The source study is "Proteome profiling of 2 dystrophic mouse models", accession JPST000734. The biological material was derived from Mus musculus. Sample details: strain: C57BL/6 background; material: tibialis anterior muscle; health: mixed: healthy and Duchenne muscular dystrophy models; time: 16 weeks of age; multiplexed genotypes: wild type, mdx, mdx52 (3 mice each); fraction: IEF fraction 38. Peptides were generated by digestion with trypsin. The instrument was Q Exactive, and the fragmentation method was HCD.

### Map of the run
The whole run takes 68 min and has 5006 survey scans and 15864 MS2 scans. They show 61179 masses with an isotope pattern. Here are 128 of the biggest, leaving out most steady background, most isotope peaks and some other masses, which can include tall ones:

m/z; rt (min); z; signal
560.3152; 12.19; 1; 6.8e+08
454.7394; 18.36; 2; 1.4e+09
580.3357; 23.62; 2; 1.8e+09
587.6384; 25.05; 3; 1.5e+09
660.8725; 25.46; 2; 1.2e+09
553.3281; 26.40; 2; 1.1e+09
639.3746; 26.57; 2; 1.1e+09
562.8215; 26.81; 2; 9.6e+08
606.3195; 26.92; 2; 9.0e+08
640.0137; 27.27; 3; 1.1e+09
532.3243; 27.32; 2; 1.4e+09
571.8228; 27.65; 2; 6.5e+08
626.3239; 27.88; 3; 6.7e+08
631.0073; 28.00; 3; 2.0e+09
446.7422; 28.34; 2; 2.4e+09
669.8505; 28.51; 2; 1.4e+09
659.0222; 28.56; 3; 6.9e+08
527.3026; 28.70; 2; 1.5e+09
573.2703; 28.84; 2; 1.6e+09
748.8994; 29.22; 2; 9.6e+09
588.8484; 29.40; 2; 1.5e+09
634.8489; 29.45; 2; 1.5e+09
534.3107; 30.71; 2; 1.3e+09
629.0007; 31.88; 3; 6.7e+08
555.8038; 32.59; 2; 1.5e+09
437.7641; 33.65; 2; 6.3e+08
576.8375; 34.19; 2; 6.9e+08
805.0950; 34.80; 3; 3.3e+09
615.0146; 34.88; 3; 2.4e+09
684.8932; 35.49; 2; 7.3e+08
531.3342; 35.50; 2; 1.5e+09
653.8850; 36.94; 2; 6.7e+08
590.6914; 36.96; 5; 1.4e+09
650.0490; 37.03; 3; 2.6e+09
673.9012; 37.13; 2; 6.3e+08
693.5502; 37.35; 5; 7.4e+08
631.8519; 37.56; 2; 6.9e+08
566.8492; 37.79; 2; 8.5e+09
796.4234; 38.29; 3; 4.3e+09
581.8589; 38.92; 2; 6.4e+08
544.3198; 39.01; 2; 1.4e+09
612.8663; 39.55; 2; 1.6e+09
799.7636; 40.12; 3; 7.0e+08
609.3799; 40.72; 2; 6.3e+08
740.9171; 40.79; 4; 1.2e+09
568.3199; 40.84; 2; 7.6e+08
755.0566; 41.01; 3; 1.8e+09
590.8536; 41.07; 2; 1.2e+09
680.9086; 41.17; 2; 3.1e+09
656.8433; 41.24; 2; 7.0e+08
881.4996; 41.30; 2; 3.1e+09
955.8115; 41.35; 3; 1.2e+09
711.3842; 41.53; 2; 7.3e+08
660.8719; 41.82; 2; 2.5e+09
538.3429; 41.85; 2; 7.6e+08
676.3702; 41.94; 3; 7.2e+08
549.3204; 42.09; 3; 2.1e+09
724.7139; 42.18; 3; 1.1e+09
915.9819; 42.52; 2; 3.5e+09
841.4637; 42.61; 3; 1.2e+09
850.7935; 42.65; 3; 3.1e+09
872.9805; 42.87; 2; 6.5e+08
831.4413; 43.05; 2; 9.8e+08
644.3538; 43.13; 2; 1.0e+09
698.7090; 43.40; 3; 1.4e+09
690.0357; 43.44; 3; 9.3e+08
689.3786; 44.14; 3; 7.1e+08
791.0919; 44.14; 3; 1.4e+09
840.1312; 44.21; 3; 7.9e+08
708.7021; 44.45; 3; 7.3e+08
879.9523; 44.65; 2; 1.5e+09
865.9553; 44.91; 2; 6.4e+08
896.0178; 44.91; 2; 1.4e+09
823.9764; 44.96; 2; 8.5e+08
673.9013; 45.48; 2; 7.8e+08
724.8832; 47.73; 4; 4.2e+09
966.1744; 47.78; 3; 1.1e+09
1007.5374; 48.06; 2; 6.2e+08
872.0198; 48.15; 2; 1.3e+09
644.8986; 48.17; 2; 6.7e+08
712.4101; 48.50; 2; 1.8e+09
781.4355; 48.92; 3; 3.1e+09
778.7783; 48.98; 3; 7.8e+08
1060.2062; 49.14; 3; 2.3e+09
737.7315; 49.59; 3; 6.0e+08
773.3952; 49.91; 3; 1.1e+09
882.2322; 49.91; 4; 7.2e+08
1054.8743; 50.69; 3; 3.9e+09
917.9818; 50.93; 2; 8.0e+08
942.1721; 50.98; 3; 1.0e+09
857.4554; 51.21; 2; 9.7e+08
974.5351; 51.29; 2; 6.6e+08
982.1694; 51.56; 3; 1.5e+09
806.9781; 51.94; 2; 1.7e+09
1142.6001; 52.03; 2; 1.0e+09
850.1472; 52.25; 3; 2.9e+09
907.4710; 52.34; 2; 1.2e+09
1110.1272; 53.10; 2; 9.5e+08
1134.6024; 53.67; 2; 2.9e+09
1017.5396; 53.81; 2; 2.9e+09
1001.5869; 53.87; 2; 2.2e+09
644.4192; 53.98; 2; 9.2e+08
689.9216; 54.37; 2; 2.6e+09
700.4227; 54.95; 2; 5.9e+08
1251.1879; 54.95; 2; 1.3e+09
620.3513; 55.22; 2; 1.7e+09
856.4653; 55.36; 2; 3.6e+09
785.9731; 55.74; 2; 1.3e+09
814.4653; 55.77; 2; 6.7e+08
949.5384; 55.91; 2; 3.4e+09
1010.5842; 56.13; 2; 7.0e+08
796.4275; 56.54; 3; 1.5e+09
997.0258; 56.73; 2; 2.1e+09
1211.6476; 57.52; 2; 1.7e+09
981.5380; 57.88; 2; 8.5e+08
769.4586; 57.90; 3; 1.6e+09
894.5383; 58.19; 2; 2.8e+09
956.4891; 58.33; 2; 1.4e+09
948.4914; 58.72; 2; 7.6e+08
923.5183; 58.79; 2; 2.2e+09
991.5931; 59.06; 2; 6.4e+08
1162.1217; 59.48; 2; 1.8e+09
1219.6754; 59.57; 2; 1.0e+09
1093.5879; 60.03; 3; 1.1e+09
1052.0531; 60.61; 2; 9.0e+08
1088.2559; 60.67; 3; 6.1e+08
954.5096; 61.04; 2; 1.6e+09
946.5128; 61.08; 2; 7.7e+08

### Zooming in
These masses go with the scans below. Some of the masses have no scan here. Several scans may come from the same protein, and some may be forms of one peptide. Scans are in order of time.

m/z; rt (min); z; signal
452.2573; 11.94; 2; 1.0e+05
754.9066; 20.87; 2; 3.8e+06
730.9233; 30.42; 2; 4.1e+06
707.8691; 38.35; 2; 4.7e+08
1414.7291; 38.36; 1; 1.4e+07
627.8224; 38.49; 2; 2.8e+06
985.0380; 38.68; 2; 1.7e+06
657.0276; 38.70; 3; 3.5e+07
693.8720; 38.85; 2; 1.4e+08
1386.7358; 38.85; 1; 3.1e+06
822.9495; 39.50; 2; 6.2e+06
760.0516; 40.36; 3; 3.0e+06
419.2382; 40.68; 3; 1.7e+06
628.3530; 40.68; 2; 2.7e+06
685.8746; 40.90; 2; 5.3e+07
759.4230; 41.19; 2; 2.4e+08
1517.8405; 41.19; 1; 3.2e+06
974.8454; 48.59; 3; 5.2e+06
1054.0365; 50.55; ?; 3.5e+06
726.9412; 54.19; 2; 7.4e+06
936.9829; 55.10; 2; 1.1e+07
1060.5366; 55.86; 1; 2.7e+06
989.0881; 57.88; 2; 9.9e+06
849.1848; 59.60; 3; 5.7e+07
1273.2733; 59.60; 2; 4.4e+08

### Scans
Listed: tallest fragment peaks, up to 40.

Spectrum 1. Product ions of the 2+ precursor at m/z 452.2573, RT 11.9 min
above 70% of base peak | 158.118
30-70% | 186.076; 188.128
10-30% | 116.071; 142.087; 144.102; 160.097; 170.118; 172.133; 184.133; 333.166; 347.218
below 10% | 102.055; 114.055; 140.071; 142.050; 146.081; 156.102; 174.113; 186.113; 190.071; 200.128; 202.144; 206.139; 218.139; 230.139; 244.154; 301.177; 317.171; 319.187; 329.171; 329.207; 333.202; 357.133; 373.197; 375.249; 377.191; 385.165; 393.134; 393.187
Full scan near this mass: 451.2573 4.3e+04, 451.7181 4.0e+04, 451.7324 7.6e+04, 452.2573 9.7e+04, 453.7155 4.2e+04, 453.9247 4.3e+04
Ion assignments: no ion series assigned
Best hit: not identified

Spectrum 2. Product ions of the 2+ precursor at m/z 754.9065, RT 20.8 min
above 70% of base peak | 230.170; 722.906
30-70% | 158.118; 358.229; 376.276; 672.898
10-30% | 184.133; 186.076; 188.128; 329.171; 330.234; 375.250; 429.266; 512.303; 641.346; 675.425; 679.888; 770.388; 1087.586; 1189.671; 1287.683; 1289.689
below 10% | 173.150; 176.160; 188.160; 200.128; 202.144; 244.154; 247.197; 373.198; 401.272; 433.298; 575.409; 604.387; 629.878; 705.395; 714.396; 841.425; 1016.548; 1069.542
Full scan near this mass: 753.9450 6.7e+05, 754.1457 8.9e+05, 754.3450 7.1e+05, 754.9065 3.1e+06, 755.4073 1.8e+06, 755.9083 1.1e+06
Ion assignments: {"376.276": "y1", "604.387": "y2", "675.425": "y3", "358.229": "b1", "429.266": "b2", "1016.548": "y6-CH4SO", "1087.586": "y7-CH4SO", "512.303": "b3-CH4SO", "641.346": "b4-CH4SO", "770.388": "b5-CH4SO", "841.425": "b6-CH4SO", "1069.542": "b7-CH4SO", "330.234": "a1", "401.272": "a2", "722.906": "precursor-CH4SO^2", "230.170": "cleaved tag"}
Best hit: (+229.16)-QAM(+15.99)EEAK(+100.02)K(+229.16)
Est. probability: 0.90
Other possibilities: none in contention
From: Nebulin (Neb, A0A571BF58)

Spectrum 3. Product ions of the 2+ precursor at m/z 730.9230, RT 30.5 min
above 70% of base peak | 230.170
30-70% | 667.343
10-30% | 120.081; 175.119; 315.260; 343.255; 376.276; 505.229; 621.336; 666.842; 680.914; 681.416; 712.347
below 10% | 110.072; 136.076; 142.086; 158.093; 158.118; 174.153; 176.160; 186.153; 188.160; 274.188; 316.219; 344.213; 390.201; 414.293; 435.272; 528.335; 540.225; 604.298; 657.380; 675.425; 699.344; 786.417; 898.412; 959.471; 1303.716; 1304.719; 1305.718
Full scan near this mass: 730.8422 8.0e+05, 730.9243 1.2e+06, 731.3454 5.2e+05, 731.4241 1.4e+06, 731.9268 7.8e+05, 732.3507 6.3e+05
Ion assignments: {"376.276": "y1", "675.425": "y3", "343.255": "b1", "414.293": "b2", "528.335": "b3", "657.380": "b4", "786.417": "b5", "315.260": "a1", "230.170": "cleaved tag"}
Best hit: (+229.16)-LANEEAK(+100.02)K(+229.16)
Est. probability: 0.90
Other possibilities: none in contention
From: Nebulin (Neb, A0A571BF58)

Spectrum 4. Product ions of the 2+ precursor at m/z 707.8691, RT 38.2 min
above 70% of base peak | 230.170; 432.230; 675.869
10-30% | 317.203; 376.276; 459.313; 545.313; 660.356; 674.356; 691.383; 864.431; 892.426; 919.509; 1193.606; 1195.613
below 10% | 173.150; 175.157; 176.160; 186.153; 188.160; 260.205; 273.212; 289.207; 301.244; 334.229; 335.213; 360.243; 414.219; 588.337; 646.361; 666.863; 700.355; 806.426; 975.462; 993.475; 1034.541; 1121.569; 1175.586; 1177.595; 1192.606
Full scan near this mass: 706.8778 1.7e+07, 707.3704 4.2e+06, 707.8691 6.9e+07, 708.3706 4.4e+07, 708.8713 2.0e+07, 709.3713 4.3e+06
Ion assignments: {"376.276": "y1", "317.203": "b1", "432.230": "b2", "545.313": "b3", "674.356": "b4", "892.426": "b5", "459.313": "y2-CH4SO", "806.426": "y4-CH4SO", "919.509": "y5-CH4SO", "1034.541": "y6-CH4SO", "414.219": "b2-H2O", "975.462": "b6-CH4SO", "289.207": "a1", "646.361": "a4", "864.431": "a5", "675.869": "precursor-CH4SO^2", "230.170": "cleaved tag"}
Best hit: (+229.16)-SDLEW(+31.99)M(+15.99)K(+229.16)
Est. probability: 0.90
Other possibilities: none in contention
From: Nebulin (Neb, A0A571BF58)

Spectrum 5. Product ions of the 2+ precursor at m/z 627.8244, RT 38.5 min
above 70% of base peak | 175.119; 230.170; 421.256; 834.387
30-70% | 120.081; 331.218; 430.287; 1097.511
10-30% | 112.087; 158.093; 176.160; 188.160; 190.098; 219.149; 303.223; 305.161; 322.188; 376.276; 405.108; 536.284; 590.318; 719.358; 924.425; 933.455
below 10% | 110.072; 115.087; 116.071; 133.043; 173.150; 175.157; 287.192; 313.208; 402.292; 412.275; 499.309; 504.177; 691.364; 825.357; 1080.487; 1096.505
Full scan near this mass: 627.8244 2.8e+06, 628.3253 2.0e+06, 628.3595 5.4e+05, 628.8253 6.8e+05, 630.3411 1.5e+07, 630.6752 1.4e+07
Ion assignments: {"175.119": "y1", "322.188": "y2", "421.256": "y3", "536.284": "y4", "825.357": "y6", "924.425": "y7", "331.218": "b1", "430.287": "b2", "590.318": "b3", "719.358": "b4", "834.387": "b5", "933.455": "b6", "158.093": "y1-NH3", "305.161": "y2-NH3", "412.275": "b2-H2O", "303.223": "a1", "402.292": "a2", "691.364": "a4", "405.108": "int C(+57.02)ED", "504.177": "int VC(+57.02)ED", "112.087": "immonium R-NH3", "120.081": "immonium F", "133.043": "immonium C(cam)", "230.170": "cleaved tag"}
Best hit: (+229.16)-TVC(+57.02)EDVFR
Est. probability: 0.99
Other possibilities: none in contention
From: Macrophage-expressed gene 1 protein (Mpeg1, A1L314)

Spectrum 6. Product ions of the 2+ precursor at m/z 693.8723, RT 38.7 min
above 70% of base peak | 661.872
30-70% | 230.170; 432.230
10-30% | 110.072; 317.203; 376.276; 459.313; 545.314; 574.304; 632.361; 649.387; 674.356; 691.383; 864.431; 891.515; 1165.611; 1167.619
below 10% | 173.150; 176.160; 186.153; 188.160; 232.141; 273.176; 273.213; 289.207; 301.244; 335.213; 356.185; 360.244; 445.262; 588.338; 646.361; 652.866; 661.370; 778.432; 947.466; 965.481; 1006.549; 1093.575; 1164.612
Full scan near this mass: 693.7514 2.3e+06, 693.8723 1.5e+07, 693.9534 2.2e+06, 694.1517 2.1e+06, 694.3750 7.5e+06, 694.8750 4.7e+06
Relative to scan 4, the neutral mass is about 27.99 Da lighter. Recurring here: scan 4's b1, b2, b3, b4 and y1. Moved by the same mass: that scan's b5 to 864.431.
Ion assignments: {"376.276": "y1", "317.203": "b1", "432.230": "b2", "545.314": "b3", "674.356": "b4", "864.431": "b5", "459.313": "y2-CH4SO", "649.387": "y3-CH4SO", "778.432": "y4-CH4SO", "891.515": "y5-CH4SO", "947.466": "b6-CH4SO", "289.207": "a1", "646.361": "a4", "661.872": "precursor-CH4SO^2", "230.170": "cleaved tag"}
Best hit: (+229.16)-SDLEW(+3.99)M(+15.99)K(+229.16)
Est. probability: 0.90
Other possibilities: none in contention
From: Nebulin (Neb, A0A571BF58)

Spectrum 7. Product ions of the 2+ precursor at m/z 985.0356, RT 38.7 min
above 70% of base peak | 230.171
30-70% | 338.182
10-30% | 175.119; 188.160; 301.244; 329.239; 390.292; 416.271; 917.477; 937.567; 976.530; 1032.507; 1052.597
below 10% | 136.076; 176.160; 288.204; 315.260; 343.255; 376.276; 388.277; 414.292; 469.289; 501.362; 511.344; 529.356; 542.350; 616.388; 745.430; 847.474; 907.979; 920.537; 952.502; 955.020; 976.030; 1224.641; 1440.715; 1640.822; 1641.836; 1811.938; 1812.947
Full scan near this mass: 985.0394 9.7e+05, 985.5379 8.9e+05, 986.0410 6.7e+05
Ion assignments: {"175.119": "y1", "338.182": "y2", "937.567": "y5", "1052.597": "y6", "1224.641": "y8", "1440.715": "y10", "1640.822": "y12", "329.239": "b1", "416.271": "b2", "529.356": "b3", "616.388": "b4", "745.430": "b5", "917.477": "b7", "1032.507": "b8", "920.537": "y5-NH3", "511.344": "b3-H2O", "301.244": "a1", "388.277": "a2", "501.362": "a3", "976.030": "precursor-H2O^2", "976.530": "precursor-NH3^2", "136.076": "immonium Y", "230.171": "cleaved tag", "1641.836": "y12 M+1"}
Best hit: (+229.16)-VSISEGDDK(+229.16)IEYR
Est. probability: 0.99
Other possibilities: none in contention
From: rRNA 2'-O-methyltransferase fibrillarin (Fbl, P35550)

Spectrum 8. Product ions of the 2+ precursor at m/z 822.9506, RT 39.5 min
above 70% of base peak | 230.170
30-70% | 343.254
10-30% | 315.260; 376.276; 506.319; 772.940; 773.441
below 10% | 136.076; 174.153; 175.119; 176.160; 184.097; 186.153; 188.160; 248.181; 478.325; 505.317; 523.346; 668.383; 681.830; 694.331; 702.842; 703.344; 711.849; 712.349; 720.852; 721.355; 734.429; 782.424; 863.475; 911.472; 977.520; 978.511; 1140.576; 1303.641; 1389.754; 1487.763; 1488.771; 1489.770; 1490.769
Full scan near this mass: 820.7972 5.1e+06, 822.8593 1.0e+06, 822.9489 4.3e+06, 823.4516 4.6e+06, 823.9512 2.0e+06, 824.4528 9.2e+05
Ion assignments: {"376.276": "y1", "505.317": "y2", "668.383": "y3", "782.424": "y4", "911.472": "y5", "343.254": "b1", "506.319": "b2", "734.429": "b3", "863.475": "b4", "977.520": "b5", "1140.576": "b6", "315.260": "a1", "478.325": "a2", "136.076": "immonium Y", "230.170": "cleaved tag"}
Best hit: (+229.16)-LYK(+100.02)ENYEK(+229.16)
Est. probability: 0.90
Other possibilities: none in contention
From: Nebulin (Neb, A0A571BF58)

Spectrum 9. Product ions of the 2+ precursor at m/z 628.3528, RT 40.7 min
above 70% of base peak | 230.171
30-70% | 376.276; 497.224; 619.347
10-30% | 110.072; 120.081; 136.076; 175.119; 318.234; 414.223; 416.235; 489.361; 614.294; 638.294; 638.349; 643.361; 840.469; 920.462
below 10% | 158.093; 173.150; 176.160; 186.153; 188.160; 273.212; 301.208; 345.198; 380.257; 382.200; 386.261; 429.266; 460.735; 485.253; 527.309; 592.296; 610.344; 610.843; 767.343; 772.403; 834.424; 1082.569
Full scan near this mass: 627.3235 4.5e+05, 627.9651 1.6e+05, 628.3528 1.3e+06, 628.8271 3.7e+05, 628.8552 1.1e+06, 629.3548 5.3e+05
Ion assignments: {"376.276": "y1", "489.361": "y2", "840.469": "y5", "301.208": "b1", "416.235": "b2", "767.343": "b5", "273.212": "a1", "619.347": "precursor-H2O^2", "230.171": "cleaved tag"}
Best hit: (+229.16)-ADAIEIK(+229.16) with a calcium ion in place of two protons (+37.947 Da) (unlocalised)
Est. probability: 0.90
Other possibilities: none in contention
From: Nebulin (Neb, A0A571BF58)

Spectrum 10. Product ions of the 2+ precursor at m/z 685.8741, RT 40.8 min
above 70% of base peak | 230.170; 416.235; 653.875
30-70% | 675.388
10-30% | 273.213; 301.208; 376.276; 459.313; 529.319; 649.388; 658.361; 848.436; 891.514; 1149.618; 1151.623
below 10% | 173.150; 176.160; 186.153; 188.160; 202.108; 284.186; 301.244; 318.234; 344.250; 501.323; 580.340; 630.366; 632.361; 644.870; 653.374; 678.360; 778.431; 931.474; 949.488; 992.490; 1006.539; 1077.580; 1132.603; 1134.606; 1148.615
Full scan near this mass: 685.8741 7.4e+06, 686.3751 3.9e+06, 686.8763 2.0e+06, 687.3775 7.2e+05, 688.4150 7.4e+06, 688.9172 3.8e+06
Ion assignments: {"376.276": "y1", "301.208": "b1", "416.235": "b2", "529.319": "b3", "658.361": "b4", "848.436": "b5", "459.313": "y2-CH4SO", "649.388": "y3-CH4SO", "778.431": "y4-CH4SO", "891.514": "y5-CH4SO", "1006.539": "y6-CH4SO", "931.474": "b6-CH4SO", "273.213": "a1", "501.323": "a3", "630.366": "a4", "653.875": "precursor-CH4SO^2", "230.170": "cleaved tag"}
Best hit: (+229.16)-ADLEW(+3.99)M(+15.99)K(+229.16)
Est. probability: 0.90
Other possibilities: none in contention
From: Nebulin (Neb, A0A571BF58)

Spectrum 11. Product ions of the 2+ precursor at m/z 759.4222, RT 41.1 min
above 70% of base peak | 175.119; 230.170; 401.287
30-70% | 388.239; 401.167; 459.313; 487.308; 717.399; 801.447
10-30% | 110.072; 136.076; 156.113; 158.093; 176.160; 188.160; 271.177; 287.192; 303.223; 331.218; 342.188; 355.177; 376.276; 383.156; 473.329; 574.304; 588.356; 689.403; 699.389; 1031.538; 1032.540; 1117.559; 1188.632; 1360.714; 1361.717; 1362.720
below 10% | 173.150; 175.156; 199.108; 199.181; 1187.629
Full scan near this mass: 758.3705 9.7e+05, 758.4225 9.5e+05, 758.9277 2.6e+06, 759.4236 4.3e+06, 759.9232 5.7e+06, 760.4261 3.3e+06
Ion assignments: {"175.119": "y1", "401.287": "y3", "801.447": "y7", "1031.538": "y9", "1187.629": "y11", "331.218": "b1", "388.239": "b2", "487.308": "b3", "588.356": "b4", "717.399": "b5", "1117.559": "b9", "158.093": "y1-NH3", "271.177": "y2-NH3", "699.389": "b5-H2O", "303.223": "a1", "459.313": "a3", "689.403": "a5", "199.108": "int PT", "401.167": "int PTSD", "230.170": "cleaved tag", "1032.540": "y9 M+1", "1188.632": "y11 M+1"}
Best hit: (+229.16)-TGVTEPTSDILR
Est. probability: 0.99
Other possibilities: none in contention
From: Mast cell protease 4 (Mcpt4, Q3UN88)

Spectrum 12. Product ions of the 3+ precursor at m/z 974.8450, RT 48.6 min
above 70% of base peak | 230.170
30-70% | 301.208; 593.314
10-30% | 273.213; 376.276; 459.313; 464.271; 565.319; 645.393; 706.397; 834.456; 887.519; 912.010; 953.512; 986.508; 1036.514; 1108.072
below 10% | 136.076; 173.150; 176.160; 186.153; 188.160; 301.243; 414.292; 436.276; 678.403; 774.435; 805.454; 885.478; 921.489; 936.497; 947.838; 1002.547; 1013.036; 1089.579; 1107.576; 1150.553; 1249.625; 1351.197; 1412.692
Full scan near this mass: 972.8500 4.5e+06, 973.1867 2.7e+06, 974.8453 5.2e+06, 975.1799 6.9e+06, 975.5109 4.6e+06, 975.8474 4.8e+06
Ion assignments: {"376.276": "y1", "301.208": "b1", "464.271": "b2", "593.314": "b3", "706.397": "b4", "834.456": "b5", "921.489": "b6", "1036.514": "b7", "1150.553": "b8", "1249.625": "b9", "1412.692": "b10", "885.478": "b11^2", "986.508": "b13^2", "1107.576": "b15^2", "459.313": "y2-CH4SO", "645.393": "y3-CH4SO", "774.435": "y4-CH4SO", "887.519": "y5-CH4SO", "1002.547": "y6-CH4SO", "1089.579": "y7-CH4SO", "273.213": "a1", "436.276": "a2", "565.319": "a3", "678.403": "a4", "953.512": "precursor-CH4SO^3", "136.076": "immonium Y", "230.170": "cleaved tag", "1108.072": "b15^2 M+1"}
Best hit: (+229.16)-AYELQSDNVYK(+229.16)SDLEWM(+15.99)K(+229.16)
Est. probability: 0.99
Other possibilities: none in contention
From: Nebulin (Neb, A0A571BF58)

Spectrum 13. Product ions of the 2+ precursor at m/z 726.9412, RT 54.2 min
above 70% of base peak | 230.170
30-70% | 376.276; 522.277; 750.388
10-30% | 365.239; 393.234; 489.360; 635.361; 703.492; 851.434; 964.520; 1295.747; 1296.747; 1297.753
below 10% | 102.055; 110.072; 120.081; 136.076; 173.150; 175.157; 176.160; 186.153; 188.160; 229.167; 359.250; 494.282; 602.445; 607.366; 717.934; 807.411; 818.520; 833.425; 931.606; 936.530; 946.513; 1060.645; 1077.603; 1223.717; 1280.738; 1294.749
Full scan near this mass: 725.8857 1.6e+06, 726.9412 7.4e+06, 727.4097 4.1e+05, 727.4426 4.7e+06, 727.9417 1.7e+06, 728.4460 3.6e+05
Ion assignments: {"376.276": "y1", "489.360": "y2", "602.445": "y3", "703.492": "y4", "818.520": "y5", "931.606": "y6", "1060.645": "y7", "393.234": "b1", "522.277": "b2", "635.361": "b3", "750.388": "b4", "851.434": "b5", "964.520": "b6", "1077.603": "b7", "359.250": "y1-NH3", "833.425": "b5-H2O", "946.513": "b6-H2O", "365.239": "a1", "494.282": "a2", "607.366": "a3", "936.530": "a6", "717.934": "precursor-H2O^2", "136.076": "immonium Y", "230.170": "cleaved tag"}
Best hit: (+229.16)-YQ(+0.98)LDTLLK(+229.16)
Est. probability: 0.99
Other possibilities: none in contention
From: Nebulin (Neb, A0A571BF58)

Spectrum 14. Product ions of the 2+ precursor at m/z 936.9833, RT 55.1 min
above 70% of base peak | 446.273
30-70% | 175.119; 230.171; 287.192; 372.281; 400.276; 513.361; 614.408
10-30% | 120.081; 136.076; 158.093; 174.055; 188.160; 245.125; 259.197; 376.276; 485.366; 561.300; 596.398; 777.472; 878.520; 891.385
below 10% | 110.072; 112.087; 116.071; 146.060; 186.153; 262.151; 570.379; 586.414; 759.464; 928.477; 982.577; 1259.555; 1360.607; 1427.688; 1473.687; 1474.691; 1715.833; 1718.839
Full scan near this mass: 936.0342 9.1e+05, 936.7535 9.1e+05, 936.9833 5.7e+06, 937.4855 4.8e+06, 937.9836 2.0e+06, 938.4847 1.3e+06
Ion assignments: {"175.119": "y1", "262.151": "y2", "446.273": "y4", "561.300": "y5", "1259.555": "y10", "1360.607": "y11", "1473.687": "y12", "287.192": "b1", "400.276": "b2", "513.361": "b3", "614.408": "b4", "777.472": "b5", "878.520": "b6", "1427.688": "b10", "158.093": "y1-NH3", "245.125": "y2-NH3", "891.385": "y7-NH3", "596.398": "b4-H2O", "759.464": "b5-H2O", "259.197": "a1", "372.281": "a2", "485.366": "a3", "586.414": "a4", "928.477": "precursor-NH3^2", "112.087": "immonium R-NH3", "136.076": "immonium Y", "230.171": "cleaved tag", "1474.691": "y12 M+1"}
Best hit: (+229.16)-GLLTYTSW(+31.99)EDALSR
Est. probability: 0.85
Other possibilities: none in contention
From: NADH-ubiquinone oxidoreductase 75 kDa subunit, mitochondrial (Ndufs1, Q91VD9)

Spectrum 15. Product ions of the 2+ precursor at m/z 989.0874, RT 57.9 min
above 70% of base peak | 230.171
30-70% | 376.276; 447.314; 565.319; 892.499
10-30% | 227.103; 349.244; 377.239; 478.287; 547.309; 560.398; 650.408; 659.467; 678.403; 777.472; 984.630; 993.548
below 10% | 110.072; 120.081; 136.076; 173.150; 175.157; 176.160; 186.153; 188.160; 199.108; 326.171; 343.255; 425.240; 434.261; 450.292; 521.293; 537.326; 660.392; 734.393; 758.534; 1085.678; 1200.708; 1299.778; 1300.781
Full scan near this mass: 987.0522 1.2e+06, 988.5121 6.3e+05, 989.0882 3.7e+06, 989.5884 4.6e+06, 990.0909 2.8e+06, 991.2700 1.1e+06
Ion assignments: {"376.276": "y1", "447.314": "y2", "560.398": "y3", "659.467": "y4", "758.534": "y5", "984.630": "y7", "1085.678": "y8", "1200.708": "y9", "1299.778": "y10", "377.239": "b1", "478.287": "b2", "565.319": "b3", "678.403": "b4", "777.472": "b5", "892.499": "b6", "993.548": "b7", "547.309": "b3-H2O", "660.392": "b4-H2O", "349.244": "a1", "450.292": "a2", "537.326": "a3", "650.408": "a4", "199.108": "int TP", "227.103": "int PE", "326.171": "int PEV", "425.240": "int PEVV", "120.081": "immonium F", "230.171": "cleaved tag", "1300.781": "y10 M+1"}
Best hit: (+229.16)-FTSIVDTPEVVLAK(+229.16)
Est. probability: 0.99
Other possibilities: none in contention
From: Nebulin (Neb, A0A571BF58)

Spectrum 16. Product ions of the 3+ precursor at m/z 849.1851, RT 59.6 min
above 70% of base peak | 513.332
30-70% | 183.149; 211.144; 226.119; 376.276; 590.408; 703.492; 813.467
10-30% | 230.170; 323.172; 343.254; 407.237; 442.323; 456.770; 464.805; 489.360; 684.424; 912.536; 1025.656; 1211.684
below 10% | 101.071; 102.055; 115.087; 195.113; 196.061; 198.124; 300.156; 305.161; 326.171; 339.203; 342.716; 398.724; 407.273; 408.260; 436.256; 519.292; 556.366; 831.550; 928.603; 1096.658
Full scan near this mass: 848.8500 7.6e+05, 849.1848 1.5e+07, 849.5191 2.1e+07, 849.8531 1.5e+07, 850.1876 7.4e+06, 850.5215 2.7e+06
Ion assignments: {"376.276": "y1", "489.360": "y2", "590.408": "y3", "703.492": "y4", "831.550": "y5", "928.603": "y6", "464.805": "y6^2", "1025.656": "y7", "513.332": "y7^2", "343.254": "b1", "442.323": "b2", "556.366": "b3", "684.424": "b4", "813.467": "b5", "912.536": "b6", "1096.658": "b8", "1211.684": "b9", "407.273": "y5-H2O^2", "183.149": "int PL-CO", "195.113": "int PP", "198.124": "int PQ-CO", "211.144": "int PL", "226.119": "int PQ", "300.156": "int LAD", "323.172": "int PPQ", "326.171": "int DPL", "339.203": "int PQL", "436.256": "int PPQL", "101.071": "immonium Q", "102.055": "immonium E", "230.170": "cleaved tag"}
Best hit: (+229.16)-LVNQEVLADPLVPPQLTIK(+229.16)
Est. probability: 0.99
Other possibilities: none in contention
From: NADH-ubiquinone oxidoreductase 75 kDa subunit, mitochondrial (Ndufs1, Q91VD9)

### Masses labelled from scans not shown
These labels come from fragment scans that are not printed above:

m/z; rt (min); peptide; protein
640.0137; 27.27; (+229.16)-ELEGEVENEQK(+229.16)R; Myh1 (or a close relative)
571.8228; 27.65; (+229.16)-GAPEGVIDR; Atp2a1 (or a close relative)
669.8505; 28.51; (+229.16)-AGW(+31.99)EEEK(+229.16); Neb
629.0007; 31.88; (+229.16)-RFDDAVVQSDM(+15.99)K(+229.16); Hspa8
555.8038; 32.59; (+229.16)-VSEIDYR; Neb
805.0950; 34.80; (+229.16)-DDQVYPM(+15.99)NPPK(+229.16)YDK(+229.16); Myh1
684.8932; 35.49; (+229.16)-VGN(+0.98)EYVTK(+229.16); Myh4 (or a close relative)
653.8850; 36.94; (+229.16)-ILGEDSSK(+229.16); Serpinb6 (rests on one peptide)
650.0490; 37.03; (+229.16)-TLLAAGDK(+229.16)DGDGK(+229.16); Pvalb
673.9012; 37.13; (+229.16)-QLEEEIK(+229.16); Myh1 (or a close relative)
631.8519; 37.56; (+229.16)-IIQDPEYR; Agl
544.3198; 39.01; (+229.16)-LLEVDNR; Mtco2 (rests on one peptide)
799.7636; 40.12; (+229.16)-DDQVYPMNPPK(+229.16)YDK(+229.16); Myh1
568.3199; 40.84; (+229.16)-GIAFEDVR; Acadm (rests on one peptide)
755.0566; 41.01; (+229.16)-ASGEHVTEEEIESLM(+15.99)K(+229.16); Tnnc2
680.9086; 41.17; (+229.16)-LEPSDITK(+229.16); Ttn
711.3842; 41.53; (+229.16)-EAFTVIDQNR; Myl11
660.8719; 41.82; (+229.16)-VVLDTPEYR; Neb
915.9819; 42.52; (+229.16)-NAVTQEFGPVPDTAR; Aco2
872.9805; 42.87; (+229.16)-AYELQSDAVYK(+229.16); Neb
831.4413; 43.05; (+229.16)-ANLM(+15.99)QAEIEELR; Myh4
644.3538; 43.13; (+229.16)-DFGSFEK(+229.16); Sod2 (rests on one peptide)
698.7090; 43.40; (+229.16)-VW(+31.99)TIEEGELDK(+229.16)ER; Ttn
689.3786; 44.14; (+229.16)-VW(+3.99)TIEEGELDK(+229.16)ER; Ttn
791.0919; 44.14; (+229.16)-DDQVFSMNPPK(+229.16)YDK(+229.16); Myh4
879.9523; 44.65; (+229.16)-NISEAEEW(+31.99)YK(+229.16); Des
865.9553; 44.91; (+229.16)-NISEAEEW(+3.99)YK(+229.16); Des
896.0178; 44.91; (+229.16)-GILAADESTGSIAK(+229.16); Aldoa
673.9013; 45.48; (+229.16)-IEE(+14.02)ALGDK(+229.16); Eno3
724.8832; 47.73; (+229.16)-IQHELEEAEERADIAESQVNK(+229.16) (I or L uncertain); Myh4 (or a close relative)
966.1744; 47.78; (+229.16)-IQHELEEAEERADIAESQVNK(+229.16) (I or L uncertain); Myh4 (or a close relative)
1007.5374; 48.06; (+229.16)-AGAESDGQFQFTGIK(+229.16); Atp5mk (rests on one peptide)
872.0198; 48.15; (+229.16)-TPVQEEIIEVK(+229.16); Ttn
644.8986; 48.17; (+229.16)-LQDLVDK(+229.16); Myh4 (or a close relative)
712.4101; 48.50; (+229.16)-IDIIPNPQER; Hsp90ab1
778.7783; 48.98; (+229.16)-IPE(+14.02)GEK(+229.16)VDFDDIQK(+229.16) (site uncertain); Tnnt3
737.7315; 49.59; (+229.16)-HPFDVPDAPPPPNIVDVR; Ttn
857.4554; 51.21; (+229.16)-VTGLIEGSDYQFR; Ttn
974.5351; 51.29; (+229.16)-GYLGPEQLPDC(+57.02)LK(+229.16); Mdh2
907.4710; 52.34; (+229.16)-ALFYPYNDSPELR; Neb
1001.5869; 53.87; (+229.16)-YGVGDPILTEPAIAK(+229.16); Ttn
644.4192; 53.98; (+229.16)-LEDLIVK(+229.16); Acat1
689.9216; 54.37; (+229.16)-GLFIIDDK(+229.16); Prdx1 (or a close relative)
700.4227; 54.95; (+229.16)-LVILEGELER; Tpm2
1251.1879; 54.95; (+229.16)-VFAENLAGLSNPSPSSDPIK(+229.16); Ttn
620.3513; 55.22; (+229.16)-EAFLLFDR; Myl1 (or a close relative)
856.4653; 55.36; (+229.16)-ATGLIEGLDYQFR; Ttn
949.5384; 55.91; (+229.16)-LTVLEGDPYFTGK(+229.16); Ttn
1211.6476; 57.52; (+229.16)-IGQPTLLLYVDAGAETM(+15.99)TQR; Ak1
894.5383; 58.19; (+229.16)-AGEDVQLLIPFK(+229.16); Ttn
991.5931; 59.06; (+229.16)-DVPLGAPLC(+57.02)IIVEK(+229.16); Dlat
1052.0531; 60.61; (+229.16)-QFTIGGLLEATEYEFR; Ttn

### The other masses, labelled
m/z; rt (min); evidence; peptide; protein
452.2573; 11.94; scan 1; not assigned; -
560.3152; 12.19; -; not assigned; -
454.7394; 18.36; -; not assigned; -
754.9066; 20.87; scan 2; (+229.16)-QAM(+15.99)EEAK(+100.02)K(+229.16); Neb
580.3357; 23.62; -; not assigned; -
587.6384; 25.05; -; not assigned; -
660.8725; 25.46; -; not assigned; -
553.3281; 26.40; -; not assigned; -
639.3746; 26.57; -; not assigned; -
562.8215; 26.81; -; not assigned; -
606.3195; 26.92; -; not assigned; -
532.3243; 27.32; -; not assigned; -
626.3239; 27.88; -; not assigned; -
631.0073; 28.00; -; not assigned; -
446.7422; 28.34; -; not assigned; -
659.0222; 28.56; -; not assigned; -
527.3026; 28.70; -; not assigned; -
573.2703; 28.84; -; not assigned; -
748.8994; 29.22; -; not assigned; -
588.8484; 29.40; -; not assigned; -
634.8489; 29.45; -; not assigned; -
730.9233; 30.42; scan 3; (+229.16)-LANEEAK(+100.02)K(+229.16); Neb
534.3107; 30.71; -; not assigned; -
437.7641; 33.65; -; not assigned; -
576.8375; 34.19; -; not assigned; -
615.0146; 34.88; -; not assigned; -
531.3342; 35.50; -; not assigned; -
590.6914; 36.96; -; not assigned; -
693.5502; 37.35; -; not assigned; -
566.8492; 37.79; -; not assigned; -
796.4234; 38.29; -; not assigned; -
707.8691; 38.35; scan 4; (+229.16)-SDLEW(+31.99)M(+15.99)K(+229.16); Neb
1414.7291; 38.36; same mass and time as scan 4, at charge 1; (+229.16)-SDLEW(+31.99)M(+15.99)K(+229.16); Neb
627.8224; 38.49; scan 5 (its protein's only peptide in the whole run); (+229.16)-TVC(+57.02)EDVFR; Mpeg1 (rests on one peptide)
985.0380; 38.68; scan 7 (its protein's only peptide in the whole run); (+229.16)-VSISEGDDK(+229.16)IEYR; Fbl (rests on one peptide)
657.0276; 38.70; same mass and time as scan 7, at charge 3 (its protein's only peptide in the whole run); (+229.16)-VSISEGDDK(+229.16)IEYR; Fbl (rests on one peptide)
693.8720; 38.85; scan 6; (+229.16)-SDLEW(+3.99)M(+15.99)K(+229.16); Neb
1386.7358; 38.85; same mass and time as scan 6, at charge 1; (+229.16)-SDLEW(+3.99)M(+15.99)K(+229.16); Neb
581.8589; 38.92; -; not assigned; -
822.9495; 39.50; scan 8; (+229.16)-LYK(+100.02)ENYEK(+229.16); Neb
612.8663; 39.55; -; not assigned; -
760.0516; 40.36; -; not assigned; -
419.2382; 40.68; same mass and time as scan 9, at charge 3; (+229.16)-ADAIEIK(+229.16) + a calcium ion in place of two protons (+37.947 Da) (site open); Neb
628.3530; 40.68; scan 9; (+229.16)-ADAIEIK(+229.16) and a calcium ion in place of two protons (+37.947 Da), position not fixed by the fragments; Neb
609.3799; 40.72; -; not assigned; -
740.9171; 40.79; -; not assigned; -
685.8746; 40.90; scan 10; (+229.16)-ADLEW(+3.99)M(+15.99)K(+229.16); Neb
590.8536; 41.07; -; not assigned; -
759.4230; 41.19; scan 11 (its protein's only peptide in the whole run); (+229.16)-TGVTEPTSDILR; Mcpt4 (rests on one peptide)
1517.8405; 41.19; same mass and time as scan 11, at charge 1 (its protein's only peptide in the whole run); (+229.16)-TGVTEPTSDILR; Mcpt4 (rests on one peptide)
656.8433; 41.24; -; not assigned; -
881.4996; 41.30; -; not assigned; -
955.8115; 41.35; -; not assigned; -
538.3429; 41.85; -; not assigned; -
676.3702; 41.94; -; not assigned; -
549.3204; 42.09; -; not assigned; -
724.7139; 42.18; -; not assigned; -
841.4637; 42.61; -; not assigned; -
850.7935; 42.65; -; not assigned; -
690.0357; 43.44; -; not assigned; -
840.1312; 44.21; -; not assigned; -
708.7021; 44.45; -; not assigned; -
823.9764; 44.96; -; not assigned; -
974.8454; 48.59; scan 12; (+229.16)-AYELQSDNVYK(+229.16)SDLEWM(+15.99)K(+229.16); Neb
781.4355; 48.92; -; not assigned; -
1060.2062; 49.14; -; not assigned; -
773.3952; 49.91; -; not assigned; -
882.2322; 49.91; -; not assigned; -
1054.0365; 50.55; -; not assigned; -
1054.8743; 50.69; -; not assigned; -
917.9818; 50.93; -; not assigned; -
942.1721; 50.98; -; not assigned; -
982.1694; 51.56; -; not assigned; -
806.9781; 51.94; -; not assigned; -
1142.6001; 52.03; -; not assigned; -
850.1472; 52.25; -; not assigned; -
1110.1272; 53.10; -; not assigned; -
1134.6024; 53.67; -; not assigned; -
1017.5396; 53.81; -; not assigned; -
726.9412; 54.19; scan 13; (+229.16)-YQ(+0.98)LDTLLK(+229.16); Neb
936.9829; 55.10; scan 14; (+229.16)-GLLTYTSW(+31.99)EDALSR; Ndufs1
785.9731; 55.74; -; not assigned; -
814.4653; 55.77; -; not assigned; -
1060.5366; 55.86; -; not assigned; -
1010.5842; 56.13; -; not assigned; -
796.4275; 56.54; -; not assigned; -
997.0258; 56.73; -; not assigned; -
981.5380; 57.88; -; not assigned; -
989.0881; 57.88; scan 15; (+229.16)-FTSIVDTPEVVLAK(+229.16); Neb
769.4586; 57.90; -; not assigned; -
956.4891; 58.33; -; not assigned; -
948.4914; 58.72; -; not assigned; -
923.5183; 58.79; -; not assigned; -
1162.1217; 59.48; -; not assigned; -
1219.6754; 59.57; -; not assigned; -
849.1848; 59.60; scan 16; (+229.16)-LVNQEVLADPLVPPQLTIK(+229.16); Ndufs1
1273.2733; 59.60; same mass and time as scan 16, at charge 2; (+229.16)-LVNQEVLADPLVPPQLTIK(+229.16); Ndufs1
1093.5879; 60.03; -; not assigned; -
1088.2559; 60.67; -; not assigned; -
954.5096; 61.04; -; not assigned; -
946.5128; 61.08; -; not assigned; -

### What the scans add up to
- Scans 2, 3, 4, 6, 8, 9, 10, 12, 13 and 15: 9 peptides of Nebulin (Neb, A0A571BF58). These scans cover residues 381-388, 650-657, 2998-3005, 3484-3491, 3624-3630, 4152-4165, 4227-4233 and 4342-4359 of its 7523 residues.
- Scans 14 and 16: 2 peptides of NADH-ubiquinone oxidoreductase 75 kDa subunit, mitochondrial (Ndufs1, Q91VD9). These scans cover residues 312-325 and 674-692 of its 727 residues.